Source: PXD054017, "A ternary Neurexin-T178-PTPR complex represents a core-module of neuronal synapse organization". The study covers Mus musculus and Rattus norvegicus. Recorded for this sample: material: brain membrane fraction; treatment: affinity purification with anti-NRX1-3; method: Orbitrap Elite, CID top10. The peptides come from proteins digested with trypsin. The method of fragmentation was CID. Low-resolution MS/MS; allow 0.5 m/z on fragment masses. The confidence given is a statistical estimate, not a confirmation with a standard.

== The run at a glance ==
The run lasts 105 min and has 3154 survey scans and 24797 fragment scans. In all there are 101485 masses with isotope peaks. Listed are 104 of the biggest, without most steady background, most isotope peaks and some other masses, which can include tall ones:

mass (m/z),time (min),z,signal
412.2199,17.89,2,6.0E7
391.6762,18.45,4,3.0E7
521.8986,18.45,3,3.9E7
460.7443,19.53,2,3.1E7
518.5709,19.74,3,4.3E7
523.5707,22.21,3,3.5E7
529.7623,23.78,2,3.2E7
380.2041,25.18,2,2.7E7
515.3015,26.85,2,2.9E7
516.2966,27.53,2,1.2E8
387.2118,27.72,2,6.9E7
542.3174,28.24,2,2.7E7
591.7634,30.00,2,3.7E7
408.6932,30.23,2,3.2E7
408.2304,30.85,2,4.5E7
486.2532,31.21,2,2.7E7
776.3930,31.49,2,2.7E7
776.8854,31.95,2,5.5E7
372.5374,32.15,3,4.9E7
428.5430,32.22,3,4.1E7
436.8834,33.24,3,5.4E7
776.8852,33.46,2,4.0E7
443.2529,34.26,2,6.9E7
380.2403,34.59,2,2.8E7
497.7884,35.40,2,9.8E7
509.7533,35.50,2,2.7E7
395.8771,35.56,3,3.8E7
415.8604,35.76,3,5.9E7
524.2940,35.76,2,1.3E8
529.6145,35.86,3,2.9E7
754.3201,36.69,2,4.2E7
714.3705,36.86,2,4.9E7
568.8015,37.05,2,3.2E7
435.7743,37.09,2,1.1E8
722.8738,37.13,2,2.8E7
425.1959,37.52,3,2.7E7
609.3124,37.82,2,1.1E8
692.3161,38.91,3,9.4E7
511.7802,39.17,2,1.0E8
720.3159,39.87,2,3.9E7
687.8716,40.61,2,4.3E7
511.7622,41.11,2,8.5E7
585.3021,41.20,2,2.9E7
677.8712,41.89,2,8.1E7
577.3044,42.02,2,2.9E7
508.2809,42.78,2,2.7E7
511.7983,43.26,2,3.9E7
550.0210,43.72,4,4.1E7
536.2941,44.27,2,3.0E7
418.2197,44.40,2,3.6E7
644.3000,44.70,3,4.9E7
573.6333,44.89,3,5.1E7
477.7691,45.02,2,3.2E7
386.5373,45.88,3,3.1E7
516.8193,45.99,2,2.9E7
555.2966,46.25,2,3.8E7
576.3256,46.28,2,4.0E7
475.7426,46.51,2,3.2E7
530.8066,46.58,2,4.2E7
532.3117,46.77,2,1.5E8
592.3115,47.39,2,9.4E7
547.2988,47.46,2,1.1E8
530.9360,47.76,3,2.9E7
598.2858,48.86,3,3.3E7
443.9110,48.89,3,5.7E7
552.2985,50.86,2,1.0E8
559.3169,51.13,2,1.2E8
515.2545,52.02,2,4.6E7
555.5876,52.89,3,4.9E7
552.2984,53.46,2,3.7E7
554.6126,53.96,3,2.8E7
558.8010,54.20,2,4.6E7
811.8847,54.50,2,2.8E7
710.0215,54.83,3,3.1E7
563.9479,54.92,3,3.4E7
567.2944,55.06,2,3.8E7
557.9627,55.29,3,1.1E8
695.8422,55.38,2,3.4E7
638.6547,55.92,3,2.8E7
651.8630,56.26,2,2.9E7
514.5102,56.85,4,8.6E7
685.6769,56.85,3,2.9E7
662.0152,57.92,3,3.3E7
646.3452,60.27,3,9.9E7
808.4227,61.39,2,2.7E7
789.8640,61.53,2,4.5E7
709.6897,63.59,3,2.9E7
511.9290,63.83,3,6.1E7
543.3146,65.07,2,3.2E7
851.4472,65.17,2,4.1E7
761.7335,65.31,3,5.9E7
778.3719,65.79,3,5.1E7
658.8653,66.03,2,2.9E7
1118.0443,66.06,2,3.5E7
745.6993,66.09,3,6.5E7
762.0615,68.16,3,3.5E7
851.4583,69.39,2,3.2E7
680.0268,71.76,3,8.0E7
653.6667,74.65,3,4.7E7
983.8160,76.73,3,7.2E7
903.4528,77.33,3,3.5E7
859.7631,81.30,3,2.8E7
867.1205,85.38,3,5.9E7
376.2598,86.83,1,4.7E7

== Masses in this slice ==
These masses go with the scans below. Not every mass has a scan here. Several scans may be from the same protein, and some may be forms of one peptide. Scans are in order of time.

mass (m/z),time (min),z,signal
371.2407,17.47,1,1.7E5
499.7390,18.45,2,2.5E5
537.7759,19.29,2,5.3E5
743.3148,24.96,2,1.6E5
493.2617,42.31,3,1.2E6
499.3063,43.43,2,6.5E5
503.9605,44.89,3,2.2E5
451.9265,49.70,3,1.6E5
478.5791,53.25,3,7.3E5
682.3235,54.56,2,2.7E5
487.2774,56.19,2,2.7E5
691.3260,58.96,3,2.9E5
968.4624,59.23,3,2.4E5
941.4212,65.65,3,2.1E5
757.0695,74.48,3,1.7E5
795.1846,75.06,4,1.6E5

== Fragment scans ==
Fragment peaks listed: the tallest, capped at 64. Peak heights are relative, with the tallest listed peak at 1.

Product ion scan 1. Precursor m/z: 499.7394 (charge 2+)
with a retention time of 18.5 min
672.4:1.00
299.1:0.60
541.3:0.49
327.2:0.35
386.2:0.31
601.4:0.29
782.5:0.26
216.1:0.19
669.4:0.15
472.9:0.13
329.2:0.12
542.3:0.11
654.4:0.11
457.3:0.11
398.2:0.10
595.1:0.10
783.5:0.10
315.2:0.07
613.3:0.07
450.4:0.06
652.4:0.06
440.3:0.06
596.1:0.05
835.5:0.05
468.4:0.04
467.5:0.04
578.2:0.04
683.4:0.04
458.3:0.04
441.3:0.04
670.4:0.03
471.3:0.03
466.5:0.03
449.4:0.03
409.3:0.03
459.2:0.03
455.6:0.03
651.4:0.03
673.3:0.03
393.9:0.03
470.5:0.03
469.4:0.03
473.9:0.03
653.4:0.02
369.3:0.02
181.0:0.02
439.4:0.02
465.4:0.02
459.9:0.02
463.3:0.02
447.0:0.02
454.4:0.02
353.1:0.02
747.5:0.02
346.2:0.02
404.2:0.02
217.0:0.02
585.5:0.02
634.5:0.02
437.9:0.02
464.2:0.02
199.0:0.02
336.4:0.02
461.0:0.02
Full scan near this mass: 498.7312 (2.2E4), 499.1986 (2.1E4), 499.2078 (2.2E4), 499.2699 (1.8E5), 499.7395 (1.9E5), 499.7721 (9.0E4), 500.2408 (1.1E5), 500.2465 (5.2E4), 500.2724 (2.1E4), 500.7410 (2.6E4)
Call: YYATNPNR (0.95)
Protein: Potassium voltage-gated channel subfamily KQT member 3 (Kcnq3, Q8K3F6)
Fragment assignments:
672.4 → y6
299.1 → a2
327.2 → b2
386.2 → y3
601.4 → y5
654.4 → y6-H2O
398.2 → b3
613.3 → b5
835.5 → y7
471.3 → a4
673.3 → y6 13C
369.3 → y3-NH3

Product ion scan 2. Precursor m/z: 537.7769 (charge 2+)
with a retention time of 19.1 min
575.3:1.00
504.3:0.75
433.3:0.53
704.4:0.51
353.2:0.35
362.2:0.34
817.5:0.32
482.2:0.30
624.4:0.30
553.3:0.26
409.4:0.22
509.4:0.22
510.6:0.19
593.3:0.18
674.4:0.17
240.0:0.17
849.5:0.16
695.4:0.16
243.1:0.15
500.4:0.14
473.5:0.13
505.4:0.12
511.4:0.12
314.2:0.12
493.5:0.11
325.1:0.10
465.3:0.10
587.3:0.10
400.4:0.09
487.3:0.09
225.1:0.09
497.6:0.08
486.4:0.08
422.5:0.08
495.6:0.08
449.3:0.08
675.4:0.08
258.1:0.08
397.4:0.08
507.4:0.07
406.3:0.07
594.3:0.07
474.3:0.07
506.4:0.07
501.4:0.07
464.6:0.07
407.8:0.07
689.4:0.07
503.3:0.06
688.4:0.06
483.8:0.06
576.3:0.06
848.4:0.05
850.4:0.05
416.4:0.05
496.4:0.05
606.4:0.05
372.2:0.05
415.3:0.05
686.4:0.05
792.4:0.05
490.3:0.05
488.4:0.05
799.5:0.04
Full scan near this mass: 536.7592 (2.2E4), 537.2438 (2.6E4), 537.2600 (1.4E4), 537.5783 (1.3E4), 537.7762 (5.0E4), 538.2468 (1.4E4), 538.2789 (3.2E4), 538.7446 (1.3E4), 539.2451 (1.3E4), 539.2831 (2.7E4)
Call: EQLEAAASQK (0.99)
Protein: Potassium voltage-gated channel subfamily KQT member 3 (Kcnq3, Q8K3F6)
Fragment assignments:
575.3 → y6
504.3 → y5
433.3 → y4
704.4 → y7
362.2 → y3
817.5 → y8
482.2 → b4-H2O
624.4 → b6-H2O
553.3 → b5-H2O
409.4 → y8++
695.4 → b7-H2O
500.4 → b4
473.5 → y9++
505.4 → y5 13C
487.3 → y5-NH3
576.3 → y6 13C
415.3 → y4-H2O
686.4 → y7-H2O
799.5 → y8-H2O

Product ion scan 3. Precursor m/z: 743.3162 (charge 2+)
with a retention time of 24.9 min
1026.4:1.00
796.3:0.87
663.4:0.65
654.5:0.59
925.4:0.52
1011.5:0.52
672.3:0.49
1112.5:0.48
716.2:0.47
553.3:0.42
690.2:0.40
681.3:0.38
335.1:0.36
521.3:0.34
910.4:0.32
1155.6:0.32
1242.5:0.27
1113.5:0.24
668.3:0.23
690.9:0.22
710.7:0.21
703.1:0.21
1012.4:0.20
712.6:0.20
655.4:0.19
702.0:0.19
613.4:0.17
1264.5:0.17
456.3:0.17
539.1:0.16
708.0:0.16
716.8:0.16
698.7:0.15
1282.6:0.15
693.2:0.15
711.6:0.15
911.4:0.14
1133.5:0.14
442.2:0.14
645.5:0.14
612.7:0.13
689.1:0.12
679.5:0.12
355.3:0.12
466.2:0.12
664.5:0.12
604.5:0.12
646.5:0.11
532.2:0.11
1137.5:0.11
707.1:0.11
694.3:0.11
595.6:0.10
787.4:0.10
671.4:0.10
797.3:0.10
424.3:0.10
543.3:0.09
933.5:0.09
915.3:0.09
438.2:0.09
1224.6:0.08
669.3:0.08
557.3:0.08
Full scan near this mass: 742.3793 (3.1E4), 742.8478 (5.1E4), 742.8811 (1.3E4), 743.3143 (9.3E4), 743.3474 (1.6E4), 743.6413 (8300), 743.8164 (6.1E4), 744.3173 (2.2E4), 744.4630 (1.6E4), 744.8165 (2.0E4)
Call: AATSETEDQSMMGK (0.99)
Protein: Potassium voltage-gated channel subfamily KQT member 3 (Kcnq3, Q8K3F6)
Fragment assignments:
1026.4 → y9
796.3 → y7
663.4 → y6-H2O or y12-H2O++
925.4 → y8
672.3 → y12++ or b7-H2O
553.3 → y5
690.2 → b7
681.3 → y6
335.1 → y3
1155.6 → y10
1242.5 → y11
1264.5 → b12-H2O
708.0 → y13++
1282.6 → b12
1133.5 → b11-H2O
442.2 → b5-H2O
466.2 → y4
1137.5 → y10-H2O
787.4 → b8-H2O
797.3 → y7 13C
543.3 → b6-H2O
933.5 → b9
915.3 → b9-H2O

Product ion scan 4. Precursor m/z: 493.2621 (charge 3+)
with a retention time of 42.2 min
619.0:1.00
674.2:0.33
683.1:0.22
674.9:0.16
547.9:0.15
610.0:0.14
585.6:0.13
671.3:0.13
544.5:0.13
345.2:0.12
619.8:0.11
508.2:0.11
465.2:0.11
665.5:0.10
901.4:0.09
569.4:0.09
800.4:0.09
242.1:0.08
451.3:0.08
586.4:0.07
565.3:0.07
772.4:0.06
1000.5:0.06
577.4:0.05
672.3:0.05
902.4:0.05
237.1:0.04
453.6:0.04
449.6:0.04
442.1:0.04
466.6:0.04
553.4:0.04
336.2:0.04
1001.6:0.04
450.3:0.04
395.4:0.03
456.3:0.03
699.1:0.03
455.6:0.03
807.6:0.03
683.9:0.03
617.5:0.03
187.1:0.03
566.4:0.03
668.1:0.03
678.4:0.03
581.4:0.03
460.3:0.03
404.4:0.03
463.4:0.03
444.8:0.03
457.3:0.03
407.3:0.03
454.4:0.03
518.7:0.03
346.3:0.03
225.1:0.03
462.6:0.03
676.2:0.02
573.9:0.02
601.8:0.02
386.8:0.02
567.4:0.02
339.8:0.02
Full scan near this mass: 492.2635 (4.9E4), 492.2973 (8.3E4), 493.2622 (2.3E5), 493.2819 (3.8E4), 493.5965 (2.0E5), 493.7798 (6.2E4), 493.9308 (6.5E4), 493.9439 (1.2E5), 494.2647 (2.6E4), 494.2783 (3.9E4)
Call: LQVHVTEYYPTK (0.99)
Protein: Potassium voltage-gated channel subfamily KQT member 3 (Kcnq3, Q8K3F6)
Fragment assignments:
619.0 → y10++
674.2 → y11-H2O++ or y11-NH3++
683.1 → y11++
610.0 → y10-H2O++
671.3 → y5
345.2 → y3
508.2 → y4
901.4 → y7
569.4 → y9++
800.4 → y6
242.1 → b2
451.3 → y7++
1000.5 → y8
577.4 → b5
672.3 → y5 13C
902.4 → y7 13C
1001.6 → y8 13C
807.6 → b7
678.4 → b6
460.3 → b4-H2O
404.4 → b7++
225.1 → b2-NH3
339.8 → b6++

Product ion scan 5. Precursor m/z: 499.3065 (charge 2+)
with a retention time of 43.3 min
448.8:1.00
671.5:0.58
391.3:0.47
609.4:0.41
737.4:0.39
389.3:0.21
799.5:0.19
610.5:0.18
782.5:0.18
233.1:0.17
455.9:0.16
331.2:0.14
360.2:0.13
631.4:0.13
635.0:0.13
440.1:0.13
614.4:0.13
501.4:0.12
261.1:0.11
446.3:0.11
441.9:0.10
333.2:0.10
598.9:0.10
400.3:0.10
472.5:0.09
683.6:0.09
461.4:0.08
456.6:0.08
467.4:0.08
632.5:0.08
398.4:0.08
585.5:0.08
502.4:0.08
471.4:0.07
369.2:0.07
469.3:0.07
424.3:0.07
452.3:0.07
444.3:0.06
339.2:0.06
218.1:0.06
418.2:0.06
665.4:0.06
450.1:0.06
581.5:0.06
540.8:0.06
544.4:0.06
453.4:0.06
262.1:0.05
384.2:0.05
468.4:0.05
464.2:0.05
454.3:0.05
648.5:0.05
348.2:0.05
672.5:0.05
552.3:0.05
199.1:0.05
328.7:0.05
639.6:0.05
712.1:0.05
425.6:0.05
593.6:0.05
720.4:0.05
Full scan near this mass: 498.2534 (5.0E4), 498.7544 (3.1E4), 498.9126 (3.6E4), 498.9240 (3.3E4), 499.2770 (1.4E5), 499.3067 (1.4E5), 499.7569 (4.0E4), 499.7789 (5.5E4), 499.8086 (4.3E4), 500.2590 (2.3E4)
Call: TPQGIGLLAK (0.99)
Protein: Potassium voltage-gated channel subfamily KQT member 3 (Kcnq3, Q8K3F6)
Fragment assignments:
448.8 → y9++
671.5 → y7
799.5 → y8
782.5 → y8-NH3
331.2 → y3
614.4 → y6
501.4 → y5
400.3 → y8++
469.3 → a5
444.3 → y4
218.1 → y2
384.2 → b4
672.5 → y7 13C
199.1 → b2

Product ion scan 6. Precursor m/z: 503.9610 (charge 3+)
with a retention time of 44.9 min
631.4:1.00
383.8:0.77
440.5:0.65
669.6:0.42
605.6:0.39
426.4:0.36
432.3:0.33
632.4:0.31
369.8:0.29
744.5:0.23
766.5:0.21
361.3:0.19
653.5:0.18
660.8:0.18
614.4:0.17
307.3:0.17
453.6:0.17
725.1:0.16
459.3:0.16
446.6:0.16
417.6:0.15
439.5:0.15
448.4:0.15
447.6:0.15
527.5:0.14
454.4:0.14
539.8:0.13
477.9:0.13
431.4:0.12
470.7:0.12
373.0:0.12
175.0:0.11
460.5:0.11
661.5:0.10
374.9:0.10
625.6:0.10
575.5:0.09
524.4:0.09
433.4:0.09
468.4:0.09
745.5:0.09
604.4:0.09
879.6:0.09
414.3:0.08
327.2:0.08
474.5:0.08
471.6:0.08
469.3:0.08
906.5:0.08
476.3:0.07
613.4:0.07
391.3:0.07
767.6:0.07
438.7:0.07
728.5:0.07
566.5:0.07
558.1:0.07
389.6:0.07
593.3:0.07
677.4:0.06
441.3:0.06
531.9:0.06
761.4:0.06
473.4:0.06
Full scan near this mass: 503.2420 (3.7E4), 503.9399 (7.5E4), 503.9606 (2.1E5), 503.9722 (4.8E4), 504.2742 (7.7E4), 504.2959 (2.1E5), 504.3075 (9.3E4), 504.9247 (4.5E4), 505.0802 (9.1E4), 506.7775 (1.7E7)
Call: RKPAAELIQAAWR (0.99)
Protein: Potassium voltage-gated channel subfamily KQT member 3 (Kcnq3, Q8K3F6)
Fragment assignments:
631.4 → y5
383.8 → b7++
440.5 → b8++
432.3 → y3
632.4 → y5 13C
744.5 → y6
766.5 → b7
361.3 → y2
653.5 → b6
614.4 → y5-NH3
539.8 → b10++
431.4 → b8-H2O++
373.0 → y6++
374.9 → b7-H2O++
575.5 → b11++
524.4 → b5
433.4 → y3 13C
745.5 → y6 13C
604.4 → y11-H2O++
879.6 → b8
414.3 → y3-H2O
327.2 → b6++
767.6 → b7 13C
566.5 → b11-H2O++
677.4 → y12++

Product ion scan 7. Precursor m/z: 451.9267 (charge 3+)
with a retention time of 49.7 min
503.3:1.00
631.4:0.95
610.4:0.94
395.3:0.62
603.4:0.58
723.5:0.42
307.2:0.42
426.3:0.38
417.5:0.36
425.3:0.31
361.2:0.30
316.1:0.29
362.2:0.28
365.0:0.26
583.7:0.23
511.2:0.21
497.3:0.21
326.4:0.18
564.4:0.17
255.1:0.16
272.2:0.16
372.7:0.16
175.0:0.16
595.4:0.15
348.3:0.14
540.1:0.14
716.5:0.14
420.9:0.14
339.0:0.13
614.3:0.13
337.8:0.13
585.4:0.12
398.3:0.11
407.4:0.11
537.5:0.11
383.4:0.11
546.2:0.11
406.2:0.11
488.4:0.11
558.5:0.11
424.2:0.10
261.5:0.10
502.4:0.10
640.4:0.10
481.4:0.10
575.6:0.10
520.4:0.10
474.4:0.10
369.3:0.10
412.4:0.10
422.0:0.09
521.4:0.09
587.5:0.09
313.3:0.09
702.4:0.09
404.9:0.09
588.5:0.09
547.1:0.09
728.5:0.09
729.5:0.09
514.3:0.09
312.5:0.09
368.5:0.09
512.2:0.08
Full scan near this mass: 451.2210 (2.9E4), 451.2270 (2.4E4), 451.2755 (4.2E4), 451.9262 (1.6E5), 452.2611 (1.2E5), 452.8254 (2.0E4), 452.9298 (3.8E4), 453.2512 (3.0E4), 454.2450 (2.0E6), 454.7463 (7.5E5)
Relative to scan 6, the neutral mass is about 156.10 Da lighter. Shared peaks include that scan's y2, y5 and y6++. Shifted by that mass: scan 6's b7 to 610.4 (b6 here), b8 to 723.5 (b7 here).
Call: KPAAELIQAAWR (0.99)
Protein: Potassium voltage-gated channel subfamily KQT member 3 (Kcnq3, Q8K3F6)
Fragment assignments:
503.3 → y4
631.4 → y5
610.4 → b6
723.5 → b7
426.3 → b8++
361.2 → y2
497.3 → b5 or b10++
372.7 → y6++
614.3 → y5-NH3

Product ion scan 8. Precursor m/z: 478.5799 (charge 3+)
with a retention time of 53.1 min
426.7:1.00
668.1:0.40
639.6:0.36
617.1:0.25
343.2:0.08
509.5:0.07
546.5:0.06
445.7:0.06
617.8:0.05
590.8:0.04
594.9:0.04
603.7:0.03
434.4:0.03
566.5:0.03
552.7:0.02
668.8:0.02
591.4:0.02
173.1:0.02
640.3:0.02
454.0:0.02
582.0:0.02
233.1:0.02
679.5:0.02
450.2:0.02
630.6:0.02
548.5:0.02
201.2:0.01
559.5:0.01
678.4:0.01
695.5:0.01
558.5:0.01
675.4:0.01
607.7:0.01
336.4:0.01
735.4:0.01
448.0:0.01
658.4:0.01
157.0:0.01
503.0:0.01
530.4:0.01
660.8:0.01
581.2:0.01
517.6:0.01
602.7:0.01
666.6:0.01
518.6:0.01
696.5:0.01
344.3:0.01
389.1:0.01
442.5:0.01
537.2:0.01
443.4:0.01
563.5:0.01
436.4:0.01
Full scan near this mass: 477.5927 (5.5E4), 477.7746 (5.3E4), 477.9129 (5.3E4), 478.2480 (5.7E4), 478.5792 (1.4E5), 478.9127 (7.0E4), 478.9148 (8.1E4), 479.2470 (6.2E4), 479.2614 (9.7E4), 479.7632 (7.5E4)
Call: VGPYGFFAHDPVK (0.99)
Protein: Potassium voltage-gated channel subfamily KQT member 3 (Kcnq3, Q8K3F6)
Fragment assignments:
426.7 → y11+++
668.1 → y12++
639.6 → y11++
343.2 → y3
509.5 → y9++
546.5 → b10++
445.7 → y12+++
590.8 → y10++
594.9 → b11++

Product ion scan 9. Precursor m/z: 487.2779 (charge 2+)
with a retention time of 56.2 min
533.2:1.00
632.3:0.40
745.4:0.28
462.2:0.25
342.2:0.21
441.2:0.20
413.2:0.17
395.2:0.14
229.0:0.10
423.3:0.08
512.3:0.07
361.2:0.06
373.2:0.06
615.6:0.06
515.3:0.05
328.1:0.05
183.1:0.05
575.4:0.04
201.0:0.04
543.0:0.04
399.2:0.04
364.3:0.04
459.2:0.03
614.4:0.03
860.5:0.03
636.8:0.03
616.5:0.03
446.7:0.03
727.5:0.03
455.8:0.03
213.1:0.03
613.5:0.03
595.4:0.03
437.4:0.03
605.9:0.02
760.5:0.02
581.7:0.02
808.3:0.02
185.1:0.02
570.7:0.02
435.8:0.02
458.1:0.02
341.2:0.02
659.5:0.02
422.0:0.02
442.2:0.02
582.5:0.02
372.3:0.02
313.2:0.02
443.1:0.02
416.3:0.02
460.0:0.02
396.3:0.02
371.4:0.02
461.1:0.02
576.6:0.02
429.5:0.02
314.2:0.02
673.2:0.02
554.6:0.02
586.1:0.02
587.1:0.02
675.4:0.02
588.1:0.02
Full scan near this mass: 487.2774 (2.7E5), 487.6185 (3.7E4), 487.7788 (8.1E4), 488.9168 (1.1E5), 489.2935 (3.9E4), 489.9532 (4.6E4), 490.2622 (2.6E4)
Call: LDLVATWR (0.99)
Protein: Potassium voltage-gated channel subfamily KQT member 3 (Kcnq3, Q8K3F6)
Fragment assignments:
533.2 → y4
632.3 → y5
745.4 → y6
462.2 → y3
342.2 → b3
441.2 → b4
413.2 → a4
229.0 → b2
423.3 → b4-H2O
512.3 → b5
361.2 → y2
373.2 → y6++
515.3 → y4-H2O
201.0 → a2
860.5 → y7
727.5 → y6-H2O
595.4 → b6-H2O
442.2 → b4 13C

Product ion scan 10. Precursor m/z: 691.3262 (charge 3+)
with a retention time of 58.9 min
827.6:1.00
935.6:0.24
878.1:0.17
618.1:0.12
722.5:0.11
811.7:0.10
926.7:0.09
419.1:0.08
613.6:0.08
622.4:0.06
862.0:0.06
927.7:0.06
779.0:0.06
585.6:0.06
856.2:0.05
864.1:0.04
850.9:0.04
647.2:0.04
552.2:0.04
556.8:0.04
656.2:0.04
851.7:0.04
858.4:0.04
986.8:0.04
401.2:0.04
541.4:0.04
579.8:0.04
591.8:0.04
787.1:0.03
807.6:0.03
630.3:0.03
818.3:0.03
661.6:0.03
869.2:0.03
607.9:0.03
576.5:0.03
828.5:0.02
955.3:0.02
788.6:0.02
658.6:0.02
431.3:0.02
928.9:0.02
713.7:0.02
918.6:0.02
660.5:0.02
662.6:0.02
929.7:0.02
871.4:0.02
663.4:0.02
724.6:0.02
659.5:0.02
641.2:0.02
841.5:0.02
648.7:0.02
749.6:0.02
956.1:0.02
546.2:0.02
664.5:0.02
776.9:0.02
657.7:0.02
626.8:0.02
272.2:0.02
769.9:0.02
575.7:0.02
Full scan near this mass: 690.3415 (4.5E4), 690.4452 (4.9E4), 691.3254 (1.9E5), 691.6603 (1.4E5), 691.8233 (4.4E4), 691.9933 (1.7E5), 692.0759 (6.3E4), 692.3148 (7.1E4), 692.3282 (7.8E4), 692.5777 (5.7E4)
Call: DSDTPLSLMSVNHEELER (0.99)
Protein: Potassium voltage-gated channel subfamily KQT member 3 (Kcnq3, Q8K3F6)
Fragment assignments:
827.6 → y14++
935.6 → y16++
878.1 → y15++
618.1 → y16-H2O+++
722.5 → y12++
926.7 → y7 or y16-H2O++
419.1 → b4
613.6 → y10-H2O++ or y10-NH3++
779.0 → y13++
556.8 → y9++

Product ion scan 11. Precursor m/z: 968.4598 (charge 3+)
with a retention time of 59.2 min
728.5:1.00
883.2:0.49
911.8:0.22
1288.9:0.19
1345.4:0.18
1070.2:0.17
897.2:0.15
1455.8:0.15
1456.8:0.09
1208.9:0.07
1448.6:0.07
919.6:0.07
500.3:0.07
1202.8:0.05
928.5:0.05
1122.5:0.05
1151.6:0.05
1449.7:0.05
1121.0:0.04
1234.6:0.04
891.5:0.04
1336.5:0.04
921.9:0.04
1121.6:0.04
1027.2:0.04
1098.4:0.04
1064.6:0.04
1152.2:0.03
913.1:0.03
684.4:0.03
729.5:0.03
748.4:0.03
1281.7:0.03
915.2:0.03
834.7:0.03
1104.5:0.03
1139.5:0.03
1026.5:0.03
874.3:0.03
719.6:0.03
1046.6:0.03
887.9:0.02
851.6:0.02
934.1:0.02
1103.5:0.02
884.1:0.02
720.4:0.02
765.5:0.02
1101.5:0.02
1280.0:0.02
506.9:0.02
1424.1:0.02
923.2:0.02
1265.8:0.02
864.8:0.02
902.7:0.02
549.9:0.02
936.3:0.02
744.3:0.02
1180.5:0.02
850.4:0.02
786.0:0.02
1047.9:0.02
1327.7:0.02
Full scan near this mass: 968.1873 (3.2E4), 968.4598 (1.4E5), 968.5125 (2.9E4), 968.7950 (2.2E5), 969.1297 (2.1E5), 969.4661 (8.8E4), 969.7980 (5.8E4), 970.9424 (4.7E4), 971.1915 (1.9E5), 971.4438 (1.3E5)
Call: TIIC[Carbamidomethyl]NYSETGPPDPPYSFHQVPIDR (0.99)
Protein: Potassium voltage-gated channel subfamily KQT member 3 (Kcnq3, Q8K3F6)
Fragment assignments:
728.5 → y12++
883.2 → y15++
911.8 → y16++
1288.9 → y22++
1345.4 → y23++
1070.2 → y19++
897.2 → y23+++
1455.8 → y12
1456.8 → y12 13C
1448.6 → b13
500.3 → y4
1202.8 → b21++
1122.5 → b10-NH3
1151.6 → y20++
1449.7 → b13 13C
1121.6 → b10-H2O
1064.6 → b9-H2O
748.4 → b6-NH3
1139.5 → b10
1026.5 → y18++
765.5 → b6

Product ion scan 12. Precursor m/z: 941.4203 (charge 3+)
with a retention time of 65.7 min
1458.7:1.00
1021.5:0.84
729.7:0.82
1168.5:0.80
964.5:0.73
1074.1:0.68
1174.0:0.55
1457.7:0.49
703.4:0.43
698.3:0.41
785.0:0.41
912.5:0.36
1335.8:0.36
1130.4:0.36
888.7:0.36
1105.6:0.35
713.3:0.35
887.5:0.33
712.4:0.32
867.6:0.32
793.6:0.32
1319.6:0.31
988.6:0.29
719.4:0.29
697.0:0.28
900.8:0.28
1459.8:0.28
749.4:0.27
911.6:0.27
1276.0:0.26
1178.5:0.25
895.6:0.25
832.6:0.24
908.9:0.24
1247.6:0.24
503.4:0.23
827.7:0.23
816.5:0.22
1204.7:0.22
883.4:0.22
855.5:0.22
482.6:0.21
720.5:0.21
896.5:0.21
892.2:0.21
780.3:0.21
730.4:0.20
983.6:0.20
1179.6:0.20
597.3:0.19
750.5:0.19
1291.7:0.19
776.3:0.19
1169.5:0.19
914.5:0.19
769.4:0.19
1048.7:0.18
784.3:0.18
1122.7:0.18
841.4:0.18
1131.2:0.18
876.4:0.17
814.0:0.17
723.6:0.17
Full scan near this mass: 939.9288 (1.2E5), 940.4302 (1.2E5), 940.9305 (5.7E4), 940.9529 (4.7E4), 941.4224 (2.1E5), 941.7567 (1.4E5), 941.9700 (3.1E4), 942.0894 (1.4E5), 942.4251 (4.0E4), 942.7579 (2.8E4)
Call: SPSGFSISQDRDDYVFGPSGGSSWMR (0.99)
Protein: Potassium voltage-gated channel subfamily KQT member 3 (Kcnq3, Q8K3F6)
Fragment assignments:
1021.5 → y10
1168.5 → y11
964.5 → y9
1074.1 → y19++
1174.0 → y21++
912.5 → y25+++
1130.4 → y20++
867.6 → y8
1319.6 → y24++
988.6 → b10-H2O
697.0 → b13++
1276.0 → y23++
908.9 → y16++
1247.6 → y22++
780.3 → y7
1169.5 → y11 13C
769.4 → b14-H2O++
1122.7 → b22++
723.6 → y6

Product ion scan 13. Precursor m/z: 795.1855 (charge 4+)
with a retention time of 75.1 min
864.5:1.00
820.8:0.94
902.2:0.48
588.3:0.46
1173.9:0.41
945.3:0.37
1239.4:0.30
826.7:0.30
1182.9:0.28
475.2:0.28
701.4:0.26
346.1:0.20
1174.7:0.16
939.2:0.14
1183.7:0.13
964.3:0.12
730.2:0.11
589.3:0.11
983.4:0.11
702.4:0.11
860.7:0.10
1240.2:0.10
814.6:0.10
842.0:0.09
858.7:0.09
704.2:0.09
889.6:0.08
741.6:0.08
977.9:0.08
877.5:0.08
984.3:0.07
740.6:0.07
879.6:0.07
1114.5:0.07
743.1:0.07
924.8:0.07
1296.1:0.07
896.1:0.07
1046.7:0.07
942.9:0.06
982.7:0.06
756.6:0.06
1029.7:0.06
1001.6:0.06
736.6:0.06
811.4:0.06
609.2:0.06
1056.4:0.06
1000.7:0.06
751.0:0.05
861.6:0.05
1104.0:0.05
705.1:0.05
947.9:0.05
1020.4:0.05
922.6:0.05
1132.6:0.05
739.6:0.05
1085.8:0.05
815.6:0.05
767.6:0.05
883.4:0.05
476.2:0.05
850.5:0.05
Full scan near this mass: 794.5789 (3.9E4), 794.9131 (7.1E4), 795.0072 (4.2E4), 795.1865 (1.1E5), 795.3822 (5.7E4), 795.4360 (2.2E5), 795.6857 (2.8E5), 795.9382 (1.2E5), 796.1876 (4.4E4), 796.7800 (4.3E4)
Call: KVGLAPGDVEQVTLALGAGADKDGTLLLEGGGR (0.90)
Protein: Potassium voltage-gated channel subfamily KQT member 3 (Kcnq3, Q8K3F6)
Fragment assignments:
864.5 → b27+++
902.2 → b28+++
588.3 → y6
945.3 → b29+++
1239.4 → b26++
826.7 → b26+++
1182.9 → b25++
475.2 → y5
701.4 → y7
346.1 → y4
730.2 → y15++ or b23-H2O+++
589.3 → y6 13C
702.4 → y7 13C
860.7 → b18++
814.6 → y8
924.8 → b20++
815.6 → y8 13C
476.2 → y5 13C
850.5 → y18++

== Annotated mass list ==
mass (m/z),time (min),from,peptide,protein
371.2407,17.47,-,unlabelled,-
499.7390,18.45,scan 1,YYATNPNR,Kcnq3
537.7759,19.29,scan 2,EQLEAAASQK,Kcnq3
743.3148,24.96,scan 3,AATSETEDQSMMGK,Kcnq3
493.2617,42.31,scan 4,LQVHVTEYYPTK,Kcnq3
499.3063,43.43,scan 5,TPQGIGLLAK,Kcnq3
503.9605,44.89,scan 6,RKPAAELIQAAWR,Kcnq3
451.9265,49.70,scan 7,KPAAELIQAAWR,Kcnq3
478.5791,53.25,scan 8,VGPYGFFAHDPVK,Kcnq3
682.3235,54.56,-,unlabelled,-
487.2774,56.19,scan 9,LDLVATWR,Kcnq3
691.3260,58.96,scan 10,DSDTPLSLMSVNHEELER,Kcnq3
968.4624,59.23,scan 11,TIIC[Carbamidomethyl]NYSETGPPDPPYSFHQVPIDR,Kcnq3
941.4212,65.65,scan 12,SPSGFSISQDRDDYVFGPSGGSSWMR,Kcnq3
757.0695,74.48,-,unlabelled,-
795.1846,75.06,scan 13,KVGLAPGDVEQVTLALGAGADKDGTLLLEGGGR,Kcnq3

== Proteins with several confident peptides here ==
- Scans 1, 2, 3, 4, 5, 6, 7, 8, 9, 10, 11, 12 and 13: 13 peptides of Potassium voltage-gated channel subfamily KQT member 3 (Kcnq3, Q8K3F6). These scans cover residues 43-75, 82-91, 373-401, 415-424, 609-622, 651-662, 683-720 and 786-829 of its 873 residues.